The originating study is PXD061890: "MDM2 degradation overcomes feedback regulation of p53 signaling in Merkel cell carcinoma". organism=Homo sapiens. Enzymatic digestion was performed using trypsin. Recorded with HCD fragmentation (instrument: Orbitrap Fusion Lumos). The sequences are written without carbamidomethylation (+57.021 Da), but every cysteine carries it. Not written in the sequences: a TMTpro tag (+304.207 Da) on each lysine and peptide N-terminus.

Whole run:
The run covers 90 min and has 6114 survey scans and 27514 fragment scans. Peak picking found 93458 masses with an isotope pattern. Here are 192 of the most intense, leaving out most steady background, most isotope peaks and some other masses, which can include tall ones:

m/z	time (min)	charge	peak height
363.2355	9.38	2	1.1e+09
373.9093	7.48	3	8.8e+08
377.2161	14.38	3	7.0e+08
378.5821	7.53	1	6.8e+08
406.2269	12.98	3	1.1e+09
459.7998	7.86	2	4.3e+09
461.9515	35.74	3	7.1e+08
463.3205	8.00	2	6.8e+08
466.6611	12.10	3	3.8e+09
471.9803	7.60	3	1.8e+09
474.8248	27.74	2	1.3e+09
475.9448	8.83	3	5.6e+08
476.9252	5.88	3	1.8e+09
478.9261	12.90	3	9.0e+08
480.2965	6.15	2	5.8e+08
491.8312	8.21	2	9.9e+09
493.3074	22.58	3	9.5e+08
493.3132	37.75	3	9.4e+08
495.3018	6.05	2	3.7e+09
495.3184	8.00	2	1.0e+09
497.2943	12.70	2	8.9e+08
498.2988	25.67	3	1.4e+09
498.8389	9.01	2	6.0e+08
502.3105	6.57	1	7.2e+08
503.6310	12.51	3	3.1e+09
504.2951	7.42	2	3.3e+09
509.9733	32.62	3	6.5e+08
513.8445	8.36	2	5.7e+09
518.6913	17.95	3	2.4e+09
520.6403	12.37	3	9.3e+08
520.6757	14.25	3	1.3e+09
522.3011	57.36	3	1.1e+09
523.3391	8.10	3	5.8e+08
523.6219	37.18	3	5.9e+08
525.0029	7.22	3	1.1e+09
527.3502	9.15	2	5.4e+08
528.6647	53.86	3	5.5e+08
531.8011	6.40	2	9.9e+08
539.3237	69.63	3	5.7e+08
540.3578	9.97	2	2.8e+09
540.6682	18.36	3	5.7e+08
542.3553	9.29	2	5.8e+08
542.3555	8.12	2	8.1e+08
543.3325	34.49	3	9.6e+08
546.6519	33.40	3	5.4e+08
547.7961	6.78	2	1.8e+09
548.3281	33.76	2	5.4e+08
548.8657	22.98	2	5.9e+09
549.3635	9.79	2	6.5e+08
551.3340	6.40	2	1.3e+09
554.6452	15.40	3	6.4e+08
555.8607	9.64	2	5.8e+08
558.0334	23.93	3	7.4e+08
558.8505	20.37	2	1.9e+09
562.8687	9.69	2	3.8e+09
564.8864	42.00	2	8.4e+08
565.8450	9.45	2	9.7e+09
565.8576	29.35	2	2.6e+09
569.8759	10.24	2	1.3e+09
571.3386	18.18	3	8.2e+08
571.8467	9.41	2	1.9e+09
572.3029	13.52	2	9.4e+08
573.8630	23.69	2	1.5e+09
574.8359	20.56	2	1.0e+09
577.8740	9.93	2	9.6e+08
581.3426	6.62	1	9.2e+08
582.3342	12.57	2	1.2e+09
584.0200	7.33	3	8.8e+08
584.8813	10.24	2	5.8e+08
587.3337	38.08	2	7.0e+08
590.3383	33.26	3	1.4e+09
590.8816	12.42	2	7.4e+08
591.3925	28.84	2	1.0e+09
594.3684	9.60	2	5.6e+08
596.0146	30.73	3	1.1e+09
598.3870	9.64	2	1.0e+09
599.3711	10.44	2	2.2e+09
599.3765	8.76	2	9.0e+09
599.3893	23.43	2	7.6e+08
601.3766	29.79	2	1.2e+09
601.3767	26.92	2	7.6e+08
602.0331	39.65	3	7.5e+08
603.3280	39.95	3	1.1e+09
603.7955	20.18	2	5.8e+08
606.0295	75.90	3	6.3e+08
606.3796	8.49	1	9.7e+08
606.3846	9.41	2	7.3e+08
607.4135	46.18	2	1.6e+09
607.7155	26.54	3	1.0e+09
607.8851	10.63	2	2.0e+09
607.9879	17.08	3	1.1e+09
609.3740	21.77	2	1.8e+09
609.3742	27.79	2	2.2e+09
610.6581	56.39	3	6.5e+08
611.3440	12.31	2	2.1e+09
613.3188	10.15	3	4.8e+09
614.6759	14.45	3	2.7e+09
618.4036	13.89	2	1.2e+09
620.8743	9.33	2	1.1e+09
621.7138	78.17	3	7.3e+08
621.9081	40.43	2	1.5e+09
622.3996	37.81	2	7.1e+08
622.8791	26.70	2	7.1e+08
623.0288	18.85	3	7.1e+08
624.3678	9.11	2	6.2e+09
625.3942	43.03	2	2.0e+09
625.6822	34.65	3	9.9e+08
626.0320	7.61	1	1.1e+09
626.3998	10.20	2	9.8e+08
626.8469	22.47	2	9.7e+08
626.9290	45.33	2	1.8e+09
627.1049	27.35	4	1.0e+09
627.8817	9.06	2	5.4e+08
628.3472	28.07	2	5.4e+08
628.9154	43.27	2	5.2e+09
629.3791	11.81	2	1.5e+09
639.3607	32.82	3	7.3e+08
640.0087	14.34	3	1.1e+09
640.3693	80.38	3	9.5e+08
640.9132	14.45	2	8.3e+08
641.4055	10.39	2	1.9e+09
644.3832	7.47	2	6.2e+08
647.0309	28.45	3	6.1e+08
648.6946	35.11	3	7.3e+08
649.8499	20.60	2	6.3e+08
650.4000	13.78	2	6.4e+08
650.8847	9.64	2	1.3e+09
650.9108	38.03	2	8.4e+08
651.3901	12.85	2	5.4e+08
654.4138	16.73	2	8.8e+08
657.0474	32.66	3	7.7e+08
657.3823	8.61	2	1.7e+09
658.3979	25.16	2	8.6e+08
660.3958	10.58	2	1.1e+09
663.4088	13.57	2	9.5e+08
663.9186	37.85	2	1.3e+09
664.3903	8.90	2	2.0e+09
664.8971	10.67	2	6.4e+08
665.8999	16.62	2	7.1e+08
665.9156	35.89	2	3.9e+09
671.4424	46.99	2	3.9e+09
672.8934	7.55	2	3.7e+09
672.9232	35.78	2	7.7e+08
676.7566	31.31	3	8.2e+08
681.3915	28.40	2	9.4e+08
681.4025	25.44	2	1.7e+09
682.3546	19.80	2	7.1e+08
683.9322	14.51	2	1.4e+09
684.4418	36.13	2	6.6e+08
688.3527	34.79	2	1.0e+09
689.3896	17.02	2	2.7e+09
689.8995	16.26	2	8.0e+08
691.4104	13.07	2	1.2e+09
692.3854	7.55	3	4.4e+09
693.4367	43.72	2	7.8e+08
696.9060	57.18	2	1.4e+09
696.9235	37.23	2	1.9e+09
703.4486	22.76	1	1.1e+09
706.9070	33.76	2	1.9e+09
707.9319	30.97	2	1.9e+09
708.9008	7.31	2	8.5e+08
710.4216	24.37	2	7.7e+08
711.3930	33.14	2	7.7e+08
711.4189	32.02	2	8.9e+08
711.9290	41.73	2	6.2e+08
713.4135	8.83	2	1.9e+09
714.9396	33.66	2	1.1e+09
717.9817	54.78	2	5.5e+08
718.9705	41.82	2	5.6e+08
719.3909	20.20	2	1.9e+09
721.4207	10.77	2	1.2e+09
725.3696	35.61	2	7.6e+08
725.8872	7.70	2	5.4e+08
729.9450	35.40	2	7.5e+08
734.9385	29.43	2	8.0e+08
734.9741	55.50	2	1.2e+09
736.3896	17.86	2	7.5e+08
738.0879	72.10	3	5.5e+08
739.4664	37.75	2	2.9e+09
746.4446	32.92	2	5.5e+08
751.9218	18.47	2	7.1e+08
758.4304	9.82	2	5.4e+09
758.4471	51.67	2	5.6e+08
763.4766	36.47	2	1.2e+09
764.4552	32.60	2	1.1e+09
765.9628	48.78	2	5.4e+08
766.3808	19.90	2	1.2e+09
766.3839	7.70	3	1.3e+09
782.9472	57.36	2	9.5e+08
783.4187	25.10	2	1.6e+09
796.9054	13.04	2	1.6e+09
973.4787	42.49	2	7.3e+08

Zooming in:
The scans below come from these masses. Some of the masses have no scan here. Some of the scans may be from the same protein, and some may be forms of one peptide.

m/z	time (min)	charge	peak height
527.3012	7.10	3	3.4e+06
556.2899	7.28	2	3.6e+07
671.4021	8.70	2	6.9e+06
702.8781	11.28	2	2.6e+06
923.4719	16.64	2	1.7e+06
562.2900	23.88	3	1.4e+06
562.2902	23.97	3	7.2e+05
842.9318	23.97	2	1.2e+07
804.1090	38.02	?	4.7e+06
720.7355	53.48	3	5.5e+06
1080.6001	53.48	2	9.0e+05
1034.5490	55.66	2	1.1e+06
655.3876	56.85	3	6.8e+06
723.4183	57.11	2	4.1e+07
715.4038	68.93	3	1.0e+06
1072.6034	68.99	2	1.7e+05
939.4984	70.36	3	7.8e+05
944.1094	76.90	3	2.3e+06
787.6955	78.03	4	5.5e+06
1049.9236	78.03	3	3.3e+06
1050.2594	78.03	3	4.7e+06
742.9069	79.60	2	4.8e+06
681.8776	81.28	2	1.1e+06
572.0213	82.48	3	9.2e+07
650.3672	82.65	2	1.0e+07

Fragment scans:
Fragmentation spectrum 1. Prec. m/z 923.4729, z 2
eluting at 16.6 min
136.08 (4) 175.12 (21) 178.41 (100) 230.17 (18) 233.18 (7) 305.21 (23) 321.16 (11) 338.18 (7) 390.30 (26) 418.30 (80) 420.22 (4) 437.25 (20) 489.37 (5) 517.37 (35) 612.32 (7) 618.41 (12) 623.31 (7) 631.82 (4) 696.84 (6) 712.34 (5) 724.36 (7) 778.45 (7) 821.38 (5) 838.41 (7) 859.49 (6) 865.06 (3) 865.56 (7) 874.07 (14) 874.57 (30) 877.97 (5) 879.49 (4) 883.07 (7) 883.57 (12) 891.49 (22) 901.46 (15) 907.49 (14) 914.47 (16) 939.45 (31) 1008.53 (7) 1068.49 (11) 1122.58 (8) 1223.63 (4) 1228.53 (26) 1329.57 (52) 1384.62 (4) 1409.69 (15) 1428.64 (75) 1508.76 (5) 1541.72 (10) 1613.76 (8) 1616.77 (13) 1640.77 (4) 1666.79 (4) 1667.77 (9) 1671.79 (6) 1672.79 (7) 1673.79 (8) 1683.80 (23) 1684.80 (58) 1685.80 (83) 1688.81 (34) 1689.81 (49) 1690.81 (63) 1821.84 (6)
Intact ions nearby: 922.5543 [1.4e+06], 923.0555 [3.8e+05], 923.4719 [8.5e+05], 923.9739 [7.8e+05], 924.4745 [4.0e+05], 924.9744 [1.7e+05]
What each peak is: {"175.12": "y1", "338.18": "y2", "437.25": "y3", "623.31": "y5", "724.36": "y6", "838.41": "y7", "939.45": "y8", "1068.49": "y9", "1228.53": "y10", "1329.57": "y11", "1428.64": "y12", "418.30": "b1", "517.37": "b2", "618.41": "b3", "778.45": "b4", "907.49": "b5", "1008.53": "b6", "1122.58": "b7", "1223.63": "b8", "1409.69": "b10", "1508.76": "b11", "321.16": "y2-17", "420.22": "y3-17", "821.38": "y7-17", "390.30": "a1", "489.37": "a2", "879.49": "a5", "914.47": "p-18^2+", "136.08": "Imm-Y", "305.21": "cleaved tag"}
Matches:
1. IVTCETNTGEVYR | high

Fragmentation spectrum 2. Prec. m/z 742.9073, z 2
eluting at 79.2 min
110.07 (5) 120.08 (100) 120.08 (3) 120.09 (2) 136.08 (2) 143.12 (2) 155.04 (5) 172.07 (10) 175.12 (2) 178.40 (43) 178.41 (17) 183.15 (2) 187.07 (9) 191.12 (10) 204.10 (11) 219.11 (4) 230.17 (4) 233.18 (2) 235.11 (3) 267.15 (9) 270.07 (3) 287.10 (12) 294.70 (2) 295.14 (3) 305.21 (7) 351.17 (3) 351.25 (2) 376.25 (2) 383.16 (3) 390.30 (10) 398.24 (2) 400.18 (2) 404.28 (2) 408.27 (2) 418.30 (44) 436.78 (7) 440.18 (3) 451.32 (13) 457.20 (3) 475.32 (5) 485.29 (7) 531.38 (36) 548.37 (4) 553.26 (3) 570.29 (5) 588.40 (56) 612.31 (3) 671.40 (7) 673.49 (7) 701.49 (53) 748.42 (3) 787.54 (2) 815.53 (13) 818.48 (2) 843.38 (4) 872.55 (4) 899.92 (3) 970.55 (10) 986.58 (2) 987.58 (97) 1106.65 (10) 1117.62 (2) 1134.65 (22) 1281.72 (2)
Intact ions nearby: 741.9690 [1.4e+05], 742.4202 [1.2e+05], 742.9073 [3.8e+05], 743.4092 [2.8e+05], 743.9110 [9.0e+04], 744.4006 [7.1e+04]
What each peak is: {"204.10": "y2", "351.17": "y3", "418.30": "b1", "531.38": "b2", "588.40": "b3", "701.49": "b4", "815.53": "b5", "872.55": "b6", "987.58": "b7", "1134.65": "b8", "1281.72": "b9", "187.07": "y2-17", "970.55": "b7-17", "1117.62": "b8-17", "390.30": "a1", "673.49": "a4", "787.54": "a5", "1106.65": "a8", "172.07": "internal NG", "191.12": "internal FA-28", "219.11": "internal FA", "267.15": "internal FF-28", "287.10": "internal NGD", "295.14": "internal FF", "398.24": "internal IGIN", "400.18": "internal INGD", "120.08": "Imm-F", "305.21": "cleaved tag"}
Matches:
1. IIGINGDFFAN | high

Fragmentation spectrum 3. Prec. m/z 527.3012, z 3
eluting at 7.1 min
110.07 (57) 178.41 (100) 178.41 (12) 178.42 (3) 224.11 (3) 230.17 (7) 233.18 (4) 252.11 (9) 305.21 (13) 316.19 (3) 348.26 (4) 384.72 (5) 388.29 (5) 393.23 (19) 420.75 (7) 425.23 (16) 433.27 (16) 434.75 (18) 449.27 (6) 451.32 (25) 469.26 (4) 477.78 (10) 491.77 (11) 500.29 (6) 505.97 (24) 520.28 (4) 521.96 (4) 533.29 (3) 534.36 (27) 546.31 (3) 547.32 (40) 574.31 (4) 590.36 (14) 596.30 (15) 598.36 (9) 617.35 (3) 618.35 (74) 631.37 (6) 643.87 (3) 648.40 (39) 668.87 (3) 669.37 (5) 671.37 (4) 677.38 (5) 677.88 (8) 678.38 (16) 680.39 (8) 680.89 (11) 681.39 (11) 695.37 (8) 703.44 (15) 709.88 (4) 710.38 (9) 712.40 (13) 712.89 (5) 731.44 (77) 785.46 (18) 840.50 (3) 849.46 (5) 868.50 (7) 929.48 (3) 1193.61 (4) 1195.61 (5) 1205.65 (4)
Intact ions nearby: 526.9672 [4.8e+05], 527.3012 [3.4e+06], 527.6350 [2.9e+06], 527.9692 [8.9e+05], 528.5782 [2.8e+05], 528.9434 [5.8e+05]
What each peak is: {"451.32": "y1", "598.36": "y2", "712.40": "y3", "849.46": "y4", "425.23": "y4^2+", "574.31": "y7^2+", "433.27": "b1", "547.32": "b2", "618.35": "b3", "731.44": "b4", "868.50": "b5", "434.75": "b5^2+", "491.77": "b6^2+", "534.36": "y2-64", "648.40": "y3-64", "695.37": "y3-17", "785.46": "y4-64", "393.23": "y4-64^2+", "590.36": "a3", "703.44": "a4", "840.50": "a5", "505.97": "p-64^3+", "224.11": "internal HN-28", "252.11": "internal HN", "110.07": "Imm-H", "305.21": "cleaved tag"}
Matches:
1. QNALHNM[+15.9949]K | high

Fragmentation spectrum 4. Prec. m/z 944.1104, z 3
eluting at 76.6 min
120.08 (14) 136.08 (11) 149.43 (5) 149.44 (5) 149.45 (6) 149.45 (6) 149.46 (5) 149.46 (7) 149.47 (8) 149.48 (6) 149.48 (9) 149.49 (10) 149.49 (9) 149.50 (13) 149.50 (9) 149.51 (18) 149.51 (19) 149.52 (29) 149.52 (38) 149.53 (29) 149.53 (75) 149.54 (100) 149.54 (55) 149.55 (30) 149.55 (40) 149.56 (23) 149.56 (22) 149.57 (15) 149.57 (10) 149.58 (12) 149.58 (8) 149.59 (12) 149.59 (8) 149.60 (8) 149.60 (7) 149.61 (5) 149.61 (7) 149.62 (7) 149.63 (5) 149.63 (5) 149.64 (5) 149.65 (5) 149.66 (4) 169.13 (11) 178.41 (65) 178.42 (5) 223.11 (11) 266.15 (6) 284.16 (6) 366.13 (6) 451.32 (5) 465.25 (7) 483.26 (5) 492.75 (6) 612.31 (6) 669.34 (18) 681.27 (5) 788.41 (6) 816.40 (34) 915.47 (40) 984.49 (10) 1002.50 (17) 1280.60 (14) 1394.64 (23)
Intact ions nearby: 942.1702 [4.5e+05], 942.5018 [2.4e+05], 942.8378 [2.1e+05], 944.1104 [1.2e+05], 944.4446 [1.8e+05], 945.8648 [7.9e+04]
What each peak is: {"223.11": "y2", "465.25": "b1", "612.31": "b2", "669.34": "b3", "816.40": "b4", "915.47": "b5", "1002.50": "b6", "1280.60": "b8", "1394.64": "b9", "681.27": "y6-18", "984.49": "b6-18", "788.41": "a4", "266.15": "internal PVS-18", "284.16": "internal PVS", "366.13": "internal SYD", "483.26": "internal PVSAQ", "120.08": "Imm-F", "136.08": "Imm-Y"}
Matches:
1. CFGFVSYDNPVSAQAAIQSM[+15.9949]NGF | fairly high

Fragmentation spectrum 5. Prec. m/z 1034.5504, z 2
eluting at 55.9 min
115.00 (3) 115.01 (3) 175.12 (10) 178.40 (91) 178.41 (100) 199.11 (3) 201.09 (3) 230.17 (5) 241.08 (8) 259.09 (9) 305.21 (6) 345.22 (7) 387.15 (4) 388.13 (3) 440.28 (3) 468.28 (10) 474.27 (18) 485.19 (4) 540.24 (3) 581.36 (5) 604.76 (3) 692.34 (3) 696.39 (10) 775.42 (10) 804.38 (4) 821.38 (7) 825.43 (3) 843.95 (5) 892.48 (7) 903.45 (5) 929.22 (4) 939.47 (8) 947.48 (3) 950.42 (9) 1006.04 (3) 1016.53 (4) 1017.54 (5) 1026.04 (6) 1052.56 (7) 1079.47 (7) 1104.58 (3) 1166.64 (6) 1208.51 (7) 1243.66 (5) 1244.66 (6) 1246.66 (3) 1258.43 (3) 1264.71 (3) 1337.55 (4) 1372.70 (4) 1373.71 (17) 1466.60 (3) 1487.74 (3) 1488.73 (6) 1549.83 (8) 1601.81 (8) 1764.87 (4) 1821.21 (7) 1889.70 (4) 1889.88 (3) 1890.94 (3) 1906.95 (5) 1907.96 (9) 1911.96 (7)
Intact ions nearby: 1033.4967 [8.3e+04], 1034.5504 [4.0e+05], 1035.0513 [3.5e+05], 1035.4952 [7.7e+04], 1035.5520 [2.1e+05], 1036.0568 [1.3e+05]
What each peak is: {"175.12": "y1", "345.22": "y3", "474.27": "y4", "804.38": "y7", "903.45": "y8", "1016.53": "y9", "1243.66": "y11", "1372.70": "y12", "1487.74": "y13", "468.28": "b1", "581.36": "b2", "696.39": "b3", "825.43": "b4", "939.47": "b5", "1052.56": "b6", "1264.71": "b8", "440.28": "a1", "305.21": "cleaved tag", "1017.54": "y9 13C", "1244.66": "y11 13C", "1488.73": "y13 13C"}
Matches:
1. YIN[+0.9840]ENLIVNTDELGR | high

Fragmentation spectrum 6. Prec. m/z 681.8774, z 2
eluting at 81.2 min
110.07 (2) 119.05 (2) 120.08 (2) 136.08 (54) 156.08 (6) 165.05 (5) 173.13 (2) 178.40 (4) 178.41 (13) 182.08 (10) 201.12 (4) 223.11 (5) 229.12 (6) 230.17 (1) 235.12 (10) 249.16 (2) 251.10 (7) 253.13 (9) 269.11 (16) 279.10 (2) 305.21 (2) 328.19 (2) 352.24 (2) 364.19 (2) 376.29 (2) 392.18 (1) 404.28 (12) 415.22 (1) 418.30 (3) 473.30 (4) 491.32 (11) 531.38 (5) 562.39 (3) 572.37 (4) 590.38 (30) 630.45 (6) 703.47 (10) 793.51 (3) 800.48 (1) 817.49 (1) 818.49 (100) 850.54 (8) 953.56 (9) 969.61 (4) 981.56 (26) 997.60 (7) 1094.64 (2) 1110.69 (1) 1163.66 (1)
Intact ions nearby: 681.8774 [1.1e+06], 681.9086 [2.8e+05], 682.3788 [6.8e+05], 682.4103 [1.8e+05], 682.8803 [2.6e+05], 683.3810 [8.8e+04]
What each peak is: {"182.08": "y1", "269.11": "y2", "404.28": "b1", "491.32": "b2", "590.38": "b3", "703.47": "b4", "818.49": "b5", "981.56": "b6", "1094.64": "b7", "251.10": "y2-18", "364.19": "y3-18", "473.30": "b2-18", "572.37": "b3-18", "800.48": "b5-18", "1163.66": "b8-18", "376.29": "a1", "562.39": "a3", "953.56": "a6", "173.13": "internal LS-28", "201.12": "internal LS", "229.12": "internal LD", "279.10": "internal DY", "328.19": "internal VLD", "392.18": "internal LDY", "415.22": "internal SVLD", "136.08": "Imm-Y", "305.21": "cleaved tag"}
Matches:
1. VSVLDYLSY | high

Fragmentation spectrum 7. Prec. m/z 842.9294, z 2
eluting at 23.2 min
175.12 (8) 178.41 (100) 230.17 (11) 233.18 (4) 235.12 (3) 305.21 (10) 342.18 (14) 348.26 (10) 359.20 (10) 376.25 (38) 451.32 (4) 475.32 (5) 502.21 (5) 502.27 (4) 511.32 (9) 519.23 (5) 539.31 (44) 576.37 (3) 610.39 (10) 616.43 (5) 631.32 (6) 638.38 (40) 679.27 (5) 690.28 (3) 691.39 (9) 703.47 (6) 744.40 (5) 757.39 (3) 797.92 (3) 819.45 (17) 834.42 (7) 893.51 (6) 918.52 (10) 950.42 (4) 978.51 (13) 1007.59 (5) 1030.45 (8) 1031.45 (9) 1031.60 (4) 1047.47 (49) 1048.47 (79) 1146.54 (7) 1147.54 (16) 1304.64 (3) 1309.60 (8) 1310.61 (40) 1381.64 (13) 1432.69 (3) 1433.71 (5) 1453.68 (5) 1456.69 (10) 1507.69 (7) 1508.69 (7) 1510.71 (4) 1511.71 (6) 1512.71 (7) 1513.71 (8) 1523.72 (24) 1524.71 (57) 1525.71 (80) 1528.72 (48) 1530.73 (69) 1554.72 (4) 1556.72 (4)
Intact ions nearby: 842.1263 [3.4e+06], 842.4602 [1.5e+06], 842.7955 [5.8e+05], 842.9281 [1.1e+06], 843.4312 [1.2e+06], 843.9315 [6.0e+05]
What each peak is: {"175.12": "y1", "359.20": "y3", "519.23": "y4", "679.27": "y5", "950.42": "y8", "1047.47": "y9", "1146.54": "y10", "1309.60": "y11", "376.25": "b1", "539.31": "b2", "638.38": "b3", "893.51": "b6", "342.18": "y3-17", "502.21": "y4-17", "1030.45": "y9-17", "348.26": "a1", "511.32": "a2", "610.39": "a3", "305.21": "cleaved tag", "1031.45": "y9-17 13C"}
Matches:
1. AYVPSALCCPSR | high

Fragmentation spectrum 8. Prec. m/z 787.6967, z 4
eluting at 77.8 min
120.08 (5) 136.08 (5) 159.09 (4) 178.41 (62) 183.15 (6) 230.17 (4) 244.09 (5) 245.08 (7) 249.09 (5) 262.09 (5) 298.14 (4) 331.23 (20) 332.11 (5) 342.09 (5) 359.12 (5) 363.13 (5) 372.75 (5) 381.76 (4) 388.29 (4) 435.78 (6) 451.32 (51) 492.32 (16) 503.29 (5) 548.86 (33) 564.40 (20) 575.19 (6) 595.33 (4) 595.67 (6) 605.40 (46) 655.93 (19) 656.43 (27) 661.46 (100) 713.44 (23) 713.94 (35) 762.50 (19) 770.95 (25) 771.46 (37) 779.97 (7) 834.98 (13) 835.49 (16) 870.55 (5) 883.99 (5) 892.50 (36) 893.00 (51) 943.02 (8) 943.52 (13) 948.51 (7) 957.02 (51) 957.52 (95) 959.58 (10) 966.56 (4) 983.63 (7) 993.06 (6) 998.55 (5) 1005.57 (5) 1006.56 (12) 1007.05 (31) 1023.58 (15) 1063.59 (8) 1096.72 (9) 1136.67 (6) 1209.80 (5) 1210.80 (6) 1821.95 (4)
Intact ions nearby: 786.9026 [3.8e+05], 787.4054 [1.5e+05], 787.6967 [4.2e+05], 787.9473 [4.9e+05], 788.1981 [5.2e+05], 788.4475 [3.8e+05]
What each peak is: {"451.32": "y1", "564.40": "y2", "661.46": "y3", "331.23": "y3^2+", "762.50": "y4", "381.76": "y4^2+", "966.56": "y6", "1023.58": "y7", "1136.67": "y8", "870.55": "b5", "435.78": "b5^2+", "983.63": "b6", "492.32": "b6^2+", "1096.72": "b7", "548.86": "b7^2+", "1209.80": "b8", "605.40": "b8^2+", "655.93": "b9^2+", "713.44": "b10^2+", "770.95": "b11^2+", "834.98": "b12^2+", "892.50": "b13^2+", "957.02": "b14^2+", "1006.56": "b15^2+", "372.75": "y4-18^2+", "959.58": "y7-64", "1005.57": "y7-18", "503.29": "y7-18^2+", "883.99": "b13-17^2+", "948.51": "b14-17^2+", "244.09": "internal DQ", "245.08": "internal DE", "249.09": "internal M[+15.9949]T", "262.09": "internal GGM[+15.9949]", "332.11": "internal TDD", "359.12": "internal DDQ", "363.13": "internal GGM[+15.9949]T", "656.43": "b9^2+ 13C", "713.94": "b10^2+ 13C", "771.46": "b11^2+ 13C", "835.49": "b12^2+ 13C", "893.00": "b13^2+ 13C", "957.52": "b14^2+ 13C", "1210.80": "b8 13C"}
Matches:
1. RPNVVLLLTDDQDEVLGGM[+15.9949]TPLK | high

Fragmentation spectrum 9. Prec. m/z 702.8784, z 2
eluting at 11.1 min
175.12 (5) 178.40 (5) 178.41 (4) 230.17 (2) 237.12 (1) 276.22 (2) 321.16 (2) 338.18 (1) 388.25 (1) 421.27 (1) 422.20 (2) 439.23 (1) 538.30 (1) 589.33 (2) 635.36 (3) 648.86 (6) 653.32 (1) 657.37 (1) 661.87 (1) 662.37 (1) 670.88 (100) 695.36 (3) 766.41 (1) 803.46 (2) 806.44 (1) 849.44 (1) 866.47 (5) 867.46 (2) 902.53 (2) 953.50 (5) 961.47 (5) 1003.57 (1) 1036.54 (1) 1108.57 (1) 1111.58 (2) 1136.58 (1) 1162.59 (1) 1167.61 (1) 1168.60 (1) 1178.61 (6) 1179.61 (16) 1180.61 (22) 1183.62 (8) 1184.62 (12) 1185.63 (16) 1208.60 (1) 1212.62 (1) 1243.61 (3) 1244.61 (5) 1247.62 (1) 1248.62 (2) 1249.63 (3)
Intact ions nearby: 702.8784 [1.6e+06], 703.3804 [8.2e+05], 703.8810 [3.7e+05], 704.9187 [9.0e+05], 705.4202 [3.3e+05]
What each peak is: {"175.12": "y1", "338.18": "y2", "439.23": "y3", "538.30": "y4", "866.47": "y7", "953.50": "y8", "653.32": "b3", "766.41": "b4", "867.46": "b5", "321.16": "y2-17", "422.20": "y3-17", "589.33": "b3-64", "803.46": "b5-64", "849.44": "b5-18", "902.53": "b6-64", "1003.57": "b7-64", "1212.62": "b8-18", "670.88": "p-64^2+"}
Matches:
1. M[+15.9949]SNITVTYR | fairly high

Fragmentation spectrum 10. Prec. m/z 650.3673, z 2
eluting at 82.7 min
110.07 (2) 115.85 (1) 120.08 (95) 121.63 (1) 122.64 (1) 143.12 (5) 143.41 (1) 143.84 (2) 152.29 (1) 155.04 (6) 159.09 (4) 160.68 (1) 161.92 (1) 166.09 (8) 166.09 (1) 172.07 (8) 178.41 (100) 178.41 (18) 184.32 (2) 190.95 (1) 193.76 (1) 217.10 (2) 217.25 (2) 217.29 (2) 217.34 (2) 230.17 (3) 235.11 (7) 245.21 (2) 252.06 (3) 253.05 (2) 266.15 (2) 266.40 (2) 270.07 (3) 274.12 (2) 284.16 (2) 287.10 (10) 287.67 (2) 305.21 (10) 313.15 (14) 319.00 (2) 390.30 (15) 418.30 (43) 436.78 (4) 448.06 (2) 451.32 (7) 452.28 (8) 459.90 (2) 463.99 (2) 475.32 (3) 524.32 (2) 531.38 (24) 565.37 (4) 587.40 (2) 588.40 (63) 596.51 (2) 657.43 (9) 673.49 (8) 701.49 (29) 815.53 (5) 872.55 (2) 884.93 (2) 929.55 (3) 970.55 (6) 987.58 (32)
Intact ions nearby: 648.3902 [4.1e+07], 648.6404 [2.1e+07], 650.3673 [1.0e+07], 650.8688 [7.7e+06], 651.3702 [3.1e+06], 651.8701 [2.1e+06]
Compared with scan 2, the neutral mass is about 185.08 Da lighter. Recurring here: that scan's b1, b2, b3, b4, b5, b6 and b7. Moved by the same mass: that scan's y3 to 166.09 (y1 here).
What each peak is: {"166.09": "y1", "313.15": "y2", "418.30": "b1", "531.38": "b2", "588.40": "b3", "701.49": "b4", "815.53": "b5", "872.55": "b6", "987.58": "b7", "970.55": "b7-17", "390.30": "a1", "673.49": "a4", "172.07": "internal NG", "287.10": "internal NGD", "120.08": "Imm-F", "305.21": "cleaved tag"}
Matches:
1. IIGINGDFF | high

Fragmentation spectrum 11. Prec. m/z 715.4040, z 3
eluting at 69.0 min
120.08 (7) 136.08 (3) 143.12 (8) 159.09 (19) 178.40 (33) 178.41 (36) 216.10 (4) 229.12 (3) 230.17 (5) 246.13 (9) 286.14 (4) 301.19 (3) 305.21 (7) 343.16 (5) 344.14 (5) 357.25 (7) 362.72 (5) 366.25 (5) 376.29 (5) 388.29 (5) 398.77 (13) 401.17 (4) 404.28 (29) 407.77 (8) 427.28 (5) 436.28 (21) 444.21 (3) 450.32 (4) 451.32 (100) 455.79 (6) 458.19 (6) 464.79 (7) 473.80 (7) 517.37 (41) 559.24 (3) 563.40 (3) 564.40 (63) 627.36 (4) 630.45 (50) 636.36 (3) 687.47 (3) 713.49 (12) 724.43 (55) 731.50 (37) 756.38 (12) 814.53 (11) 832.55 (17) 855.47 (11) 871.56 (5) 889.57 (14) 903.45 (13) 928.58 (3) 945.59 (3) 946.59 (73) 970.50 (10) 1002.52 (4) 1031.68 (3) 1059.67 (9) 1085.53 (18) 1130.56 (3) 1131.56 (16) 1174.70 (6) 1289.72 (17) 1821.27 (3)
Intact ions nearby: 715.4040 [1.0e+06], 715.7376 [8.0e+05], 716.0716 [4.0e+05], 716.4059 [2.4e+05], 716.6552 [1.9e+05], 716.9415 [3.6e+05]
What each peak is: {"451.32": "y1", "564.40": "y2", "724.43": "y3", "362.72": "y3^2+", "855.47": "y4", "970.50": "y5", "1085.53": "y6", "404.28": "b1", "517.37": "b2", "630.45": "b3", "731.50": "b4", "832.55": "b5", "889.57": "b6", "946.59": "b7", "1059.67": "b8", "1174.70": "b9", "1289.72": "b10", "713.49": "b4-18", "814.53": "b5-18", "871.56": "b6-18", "928.58": "b7-18", "376.29": "a1", "1031.68": "a8", "216.10": "internal TGG", "229.12": "internal ID", "286.14": "internal GID", "343.16": "internal GGID", "344.14": "internal IDD", "401.17": "internal GIDD", "305.21": "cleaved tag"}
Matches:
1. VILTTGGIDDMCLK | high

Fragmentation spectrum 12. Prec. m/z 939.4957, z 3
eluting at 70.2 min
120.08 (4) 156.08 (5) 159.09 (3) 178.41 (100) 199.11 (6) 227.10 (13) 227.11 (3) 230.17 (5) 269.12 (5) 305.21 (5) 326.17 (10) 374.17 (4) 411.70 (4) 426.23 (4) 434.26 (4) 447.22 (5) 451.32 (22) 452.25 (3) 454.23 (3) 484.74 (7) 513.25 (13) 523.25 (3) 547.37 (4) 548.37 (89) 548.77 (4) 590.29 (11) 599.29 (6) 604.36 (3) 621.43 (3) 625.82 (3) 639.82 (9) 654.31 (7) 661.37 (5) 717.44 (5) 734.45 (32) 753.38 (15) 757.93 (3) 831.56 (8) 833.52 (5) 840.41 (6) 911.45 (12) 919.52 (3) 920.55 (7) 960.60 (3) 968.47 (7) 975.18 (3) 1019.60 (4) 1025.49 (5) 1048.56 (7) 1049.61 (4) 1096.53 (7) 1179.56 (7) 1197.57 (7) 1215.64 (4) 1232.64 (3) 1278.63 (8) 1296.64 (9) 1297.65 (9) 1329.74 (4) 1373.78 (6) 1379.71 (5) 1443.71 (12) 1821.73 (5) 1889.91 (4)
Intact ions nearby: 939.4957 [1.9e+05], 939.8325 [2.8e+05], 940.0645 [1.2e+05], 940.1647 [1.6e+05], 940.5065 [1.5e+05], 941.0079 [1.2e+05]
What each peak is: {"451.32": "y1", "548.37": "y2", "734.45": "y3", "833.52": "y4", "920.55": "y5", "1373.78": "y10", "452.25": "b1", "654.31": "b3", "753.38": "b4", "840.41": "b5", "911.45": "b6", "968.47": "b7", "1025.49": "b8", "1096.53": "b9", "1197.57": "b10", "1296.64": "b11", "1443.71": "b12", "1179.56": "b10-18", "1232.64": "b11-64", "1278.63": "b11-18", "1379.71": "b12-64", "199.11": "internal PE-28", "227.10": "internal PE", "326.17": "internal PEV", "374.17": "internal FPE", "454.23": "internal PEVGA", "120.08": "Imm-F", "159.09": "Imm-W", "305.21": "cleaved tag", "1297.65": "b11 13C"}
Matches:
1. M[+15.9949]SDVSAGGATVFPEVGASVWPK | high

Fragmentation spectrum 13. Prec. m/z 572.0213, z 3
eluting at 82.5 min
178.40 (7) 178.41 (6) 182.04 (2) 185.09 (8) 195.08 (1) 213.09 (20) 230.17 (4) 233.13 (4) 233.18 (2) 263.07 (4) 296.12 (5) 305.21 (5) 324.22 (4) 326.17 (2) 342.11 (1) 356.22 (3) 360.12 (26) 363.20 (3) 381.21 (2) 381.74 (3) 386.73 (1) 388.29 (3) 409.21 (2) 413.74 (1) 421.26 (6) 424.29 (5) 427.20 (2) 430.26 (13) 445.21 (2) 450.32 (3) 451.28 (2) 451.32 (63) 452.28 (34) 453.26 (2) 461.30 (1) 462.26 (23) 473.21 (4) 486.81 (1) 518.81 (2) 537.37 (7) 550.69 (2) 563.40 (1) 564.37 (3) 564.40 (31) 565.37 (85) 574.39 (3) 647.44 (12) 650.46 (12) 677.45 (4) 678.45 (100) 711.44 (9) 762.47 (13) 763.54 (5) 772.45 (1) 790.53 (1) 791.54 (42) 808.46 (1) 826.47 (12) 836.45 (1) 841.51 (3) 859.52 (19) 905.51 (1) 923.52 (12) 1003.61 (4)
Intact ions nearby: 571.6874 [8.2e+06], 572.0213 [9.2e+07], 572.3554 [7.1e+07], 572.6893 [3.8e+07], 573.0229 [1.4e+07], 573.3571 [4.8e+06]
What each peak is: {"451.32": "y1", "564.40": "y2", "711.44": "y3", "356.22": "y3^2+", "826.47": "y4", "413.74": "y4^2+", "923.52": "y5", "462.26": "y5^2+", "518.81": "y6^2+", "452.28": "b1", "565.37": "b2", "678.45": "b3", "791.54": "b4", "1003.61": "b6", "647.44": "y3-64", "324.22": "y3-64^2+", "762.47": "y4-64", "808.46": "y4-18", "381.74": "y4-64^2+", "859.52": "y5-64", "905.51": "y5-18", "430.26": "y5-64^2+", "453.26": "y5-18^2+", "486.81": "y6-64^2+", "424.29": "a1", "537.37": "a2", "650.46": "a3", "763.54": "a4", "550.69": "p-64^3+", "185.09": "internal PD-28", "213.09": "internal PD", "263.07": "internal DM[+15.9949]", "326.17": "internal LPD", "360.12": "internal PDM[+15.9949]", "473.21": "internal LPDM[+15.9949]", "305.21": "cleaved tag"}
Matches:
1. FLILPDM[+15.9949]LK | high

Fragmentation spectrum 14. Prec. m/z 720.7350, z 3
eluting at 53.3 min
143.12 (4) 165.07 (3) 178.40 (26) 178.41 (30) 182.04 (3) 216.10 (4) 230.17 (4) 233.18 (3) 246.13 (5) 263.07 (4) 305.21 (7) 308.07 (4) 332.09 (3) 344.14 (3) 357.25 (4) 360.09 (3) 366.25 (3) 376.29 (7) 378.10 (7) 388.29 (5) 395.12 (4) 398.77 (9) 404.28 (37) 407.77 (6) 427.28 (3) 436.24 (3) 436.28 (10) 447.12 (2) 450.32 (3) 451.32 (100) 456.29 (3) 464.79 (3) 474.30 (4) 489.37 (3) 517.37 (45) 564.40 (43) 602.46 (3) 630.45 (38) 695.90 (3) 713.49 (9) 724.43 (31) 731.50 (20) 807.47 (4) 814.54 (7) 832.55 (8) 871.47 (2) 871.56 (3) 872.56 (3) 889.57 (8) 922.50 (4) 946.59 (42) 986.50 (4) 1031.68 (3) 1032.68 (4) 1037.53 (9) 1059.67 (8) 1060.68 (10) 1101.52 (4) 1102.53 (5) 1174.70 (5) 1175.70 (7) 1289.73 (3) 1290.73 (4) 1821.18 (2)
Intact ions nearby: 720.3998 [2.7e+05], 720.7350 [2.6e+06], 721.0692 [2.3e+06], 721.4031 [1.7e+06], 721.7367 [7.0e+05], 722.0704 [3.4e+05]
Compared with scan 11, the neutral mass is about 15.99 Da heavier. Shared peaks include that scan's b6, b7, b8, b9, b10, y1, y2 and y3. Moved by the same mass: scan 11's y4 to 871.47, y5 to 986.50, y6 to 1101.52.
What each peak is: {"451.32": "y1", "564.40": "y2", "724.43": "y3", "871.47": "y4", "436.24": "y4^2+", "986.50": "y5", "1101.52": "y6", "404.28": "b1", "517.37": "b2", "630.45": "b3", "731.50": "b4", "832.55": "b5", "889.57": "b6", "946.59": "b7", "1059.67": "b8", "1174.70": "b9", "1289.73": "b10", "807.47": "y4-64", "922.50": "y5-64", "1037.53": "y6-64", "713.49": "b4-18", "814.54": "b5-18", "871.56": "b6-18", "376.29": "a1", "489.37": "a2", "602.46": "a3", "1031.68": "a8", "216.10": "internal TGG", "263.07": "internal DM[+15.9949]", "308.07": "internal M[+15.9949]C", "344.14": "internal IDD", "378.10": "internal DDM[+15.9949]", "305.21": "cleaved tag", "1032.68": "a8 13C", "1060.68": "b8 13C", "1102.53": "y6 13C", "1175.70": "b9 13C", "1290.73": "b10 13C"}
Matches:
1. VILTTGGIDDM[+15.9949]CLK | high

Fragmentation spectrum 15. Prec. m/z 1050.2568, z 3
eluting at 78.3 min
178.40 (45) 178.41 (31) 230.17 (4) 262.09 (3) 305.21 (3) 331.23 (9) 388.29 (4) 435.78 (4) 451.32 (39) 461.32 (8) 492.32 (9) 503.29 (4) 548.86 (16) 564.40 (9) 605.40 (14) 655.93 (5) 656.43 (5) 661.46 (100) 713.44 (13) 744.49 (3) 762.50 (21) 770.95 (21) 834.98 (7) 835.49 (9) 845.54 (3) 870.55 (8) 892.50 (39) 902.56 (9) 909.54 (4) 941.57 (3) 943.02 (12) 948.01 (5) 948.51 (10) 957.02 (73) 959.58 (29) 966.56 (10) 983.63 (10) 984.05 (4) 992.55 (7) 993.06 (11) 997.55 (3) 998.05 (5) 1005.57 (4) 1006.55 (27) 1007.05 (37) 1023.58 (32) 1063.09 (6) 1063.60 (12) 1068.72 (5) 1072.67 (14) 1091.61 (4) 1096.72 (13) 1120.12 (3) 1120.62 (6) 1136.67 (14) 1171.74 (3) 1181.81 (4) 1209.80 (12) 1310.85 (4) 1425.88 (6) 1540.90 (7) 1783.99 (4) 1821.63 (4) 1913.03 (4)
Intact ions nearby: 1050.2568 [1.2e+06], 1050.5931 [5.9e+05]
What each peak is: {"451.32": "y1", "564.40": "y2", "661.46": "y3", "331.23": "y3^2+", "762.50": "y4", "909.54": "y5", "966.56": "y6", "1023.58": "y7", "1136.67": "y8", "461.32": "b1", "870.55": "b5", "435.78": "b5^2+", "983.63": "b6", "492.32": "b6^2+", "1096.72": "b7", "548.86": "b7^2+", "1209.80": "b8", "605.40": "b8^2+", "1310.85": "b9", "655.93": "b9^2+", "1425.88": "b10", "713.44": "b10^2+", "1540.90": "b11", "770.95": "b11^2+", "834.98": "b12^2+", "1783.99": "b13", "892.50": "b13^2+", "1913.03": "b14", "957.02": "b14^2+", "1006.55": "b15^2+", "1063.09": "b16^2+", "1091.61": "b17^2+", "1120.12": "b18^2+", "744.49": "y4-18", "845.54": "y5-64", "902.56": "y6-64", "959.58": "y7-64", "1005.57": "y7-18", "503.29": "y7-18^2+", "1072.67": "y8-64", "1171.74": "y9-64", "948.01": "b14-18^2+", "948.51": "b14-17^2+", "997.55": "b15-18^2+", "998.05": "b15-17^2+", "1068.72": "a7", "1181.81": "a8", "262.09": "internal GGM[+15.9949]", "305.21": "cleaved tag", "656.43": "b9^2+ 13C", "835.49": "b12^2+ 13C", "1007.05": "b15^2+ 13C", "1063.60": "b16^2+ 13C", "1120.62": "b18^2+ 13C"}
Matches:
1. RPNVVLLLTDDQDEVLGGM[+15.9949]TPLK as its M+1 isotope | high

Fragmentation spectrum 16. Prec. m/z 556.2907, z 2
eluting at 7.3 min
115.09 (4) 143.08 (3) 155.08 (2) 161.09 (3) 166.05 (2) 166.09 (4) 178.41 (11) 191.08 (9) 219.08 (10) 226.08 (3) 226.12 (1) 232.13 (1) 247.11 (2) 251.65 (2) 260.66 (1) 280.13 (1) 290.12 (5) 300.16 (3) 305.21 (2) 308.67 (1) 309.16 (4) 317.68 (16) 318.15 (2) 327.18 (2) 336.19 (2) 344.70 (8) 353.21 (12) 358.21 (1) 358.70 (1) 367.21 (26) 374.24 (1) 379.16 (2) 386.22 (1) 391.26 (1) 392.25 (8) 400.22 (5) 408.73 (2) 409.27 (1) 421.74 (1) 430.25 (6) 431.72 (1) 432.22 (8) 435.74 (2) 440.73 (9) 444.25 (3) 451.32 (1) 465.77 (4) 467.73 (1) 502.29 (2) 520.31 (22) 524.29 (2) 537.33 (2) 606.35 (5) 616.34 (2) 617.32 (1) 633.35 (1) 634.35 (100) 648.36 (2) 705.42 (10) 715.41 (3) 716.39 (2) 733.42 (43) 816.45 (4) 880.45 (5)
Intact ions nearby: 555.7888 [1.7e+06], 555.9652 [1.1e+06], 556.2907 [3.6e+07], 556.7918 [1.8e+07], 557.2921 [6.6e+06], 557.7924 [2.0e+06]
What each peak is: {"161.09": "y2", "232.13": "y3", "379.16": "y4", "392.25": "b1", "520.31": "b2", "634.35": "b3", "733.42": "b4", "880.45": "b5", "143.08": "y2-18", "502.29": "b2-18", "616.34": "b3-18", "617.32": "b3-17", "715.41": "b4-18", "716.39": "b4-17", "816.45": "b5-64", "606.35": "a3", "705.42": "a4", "524.29": "p-64^2+", "191.08": "internal M[+15.9949]A-28", "219.08": "internal M[+15.9949]A", "247.11": "internal VM[+15.9949]", "290.12": "internal M[+15.9949]AA", "318.15": "internal VM[+15.9949]A", "305.21": "cleaved tag"}
Matches:
1. SQNVM[+15.9949]AAA | high

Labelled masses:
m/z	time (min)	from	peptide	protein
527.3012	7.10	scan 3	QNALHNM[+15.9949]K	CELF1
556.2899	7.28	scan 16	SQNVM[+15.9949]AAA	TCP1
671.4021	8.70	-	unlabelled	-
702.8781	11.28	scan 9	M[+15.9949]SNITVTYR	SNRPD3
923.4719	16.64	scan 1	IVTCETNTGEVYR	SNRPD3
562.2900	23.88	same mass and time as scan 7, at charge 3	AYVPSALCCPSR	GNS
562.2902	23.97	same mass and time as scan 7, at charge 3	AYVPSALCCPSR	GNS
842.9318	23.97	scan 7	AYVPSALCCPSR	GNS
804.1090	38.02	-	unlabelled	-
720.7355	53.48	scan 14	VILTTGGIDDM[+15.9949]CLK	TCP1
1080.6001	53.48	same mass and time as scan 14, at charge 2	VILTTGGIDDM[+15.9949]CLK	TCP1
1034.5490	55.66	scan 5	YIN[+0.9840]ENLIVNTDELGR	TCP1
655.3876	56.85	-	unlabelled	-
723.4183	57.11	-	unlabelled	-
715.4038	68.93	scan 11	VILTTGGIDDMCLK	TCP1
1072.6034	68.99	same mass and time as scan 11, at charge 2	VILTTGGIDDMCLK	TCP1
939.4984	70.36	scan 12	M[+15.9949]SDVSAGGATVFPEVGASVWPK	P4HA1
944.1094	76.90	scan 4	CFGFVSYDNPVSAQAAIQSM[+15.9949]NGF	CELF1
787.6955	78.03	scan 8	RPNVVLLLTDDQDEVLGGM[+15.9949]TPLK	GNS
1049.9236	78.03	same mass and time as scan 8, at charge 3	RPNVVLLLTDDQDEVLGGM[+15.9949]TPLK	GNS
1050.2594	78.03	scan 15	RPNVVLLLTDDQDEVLGGM[+15.9949]TPLK as its M+1 isotope	GNS
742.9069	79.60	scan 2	IIGINGDFFAN	TCP1
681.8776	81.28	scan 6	VSVLDYLSY	P4HA1
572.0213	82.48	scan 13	FLILPDM[+15.9949]LK	SNRPD3
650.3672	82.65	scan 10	IIGINGDFF	TCP1

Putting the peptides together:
- Scans 1, 9 and 13: 3 peptides of Small nuclear ribonucleoprotein Sm D3 (SNRPD3, P62318). These scans cover residues 17-29, 43-51 and 70-78 of its 126 residues.
- Scans 2, 5, 10, 11, 14 and 16: 5 peptides of T-complex protein 1 subunit alpha (TCP1, P17987). These scans cover residues 19-26, 131-145, 160-170 and 285-298 of its 556 residues.
- Scans 3 and 4: 2 peptides of CUGBP Elav-like family member 1 (CELF1, Q92879). These scans cover residues 76-83 and 443-465 of its 486 residues.
- Scans 6 and 12: 2 peptides of Prolyl 4-hydroxylase subunit alpha-1 (P4HA1, P13674). These scans cover residues 205-213 and 457-478 of its 534 residues.
- Scans 7, 8 and 15: 2 peptides of N-acetylglucosamine-6-sulfatase (GNS, P15586). These scans cover residues 46-68 and 84-95 of its 552 residues.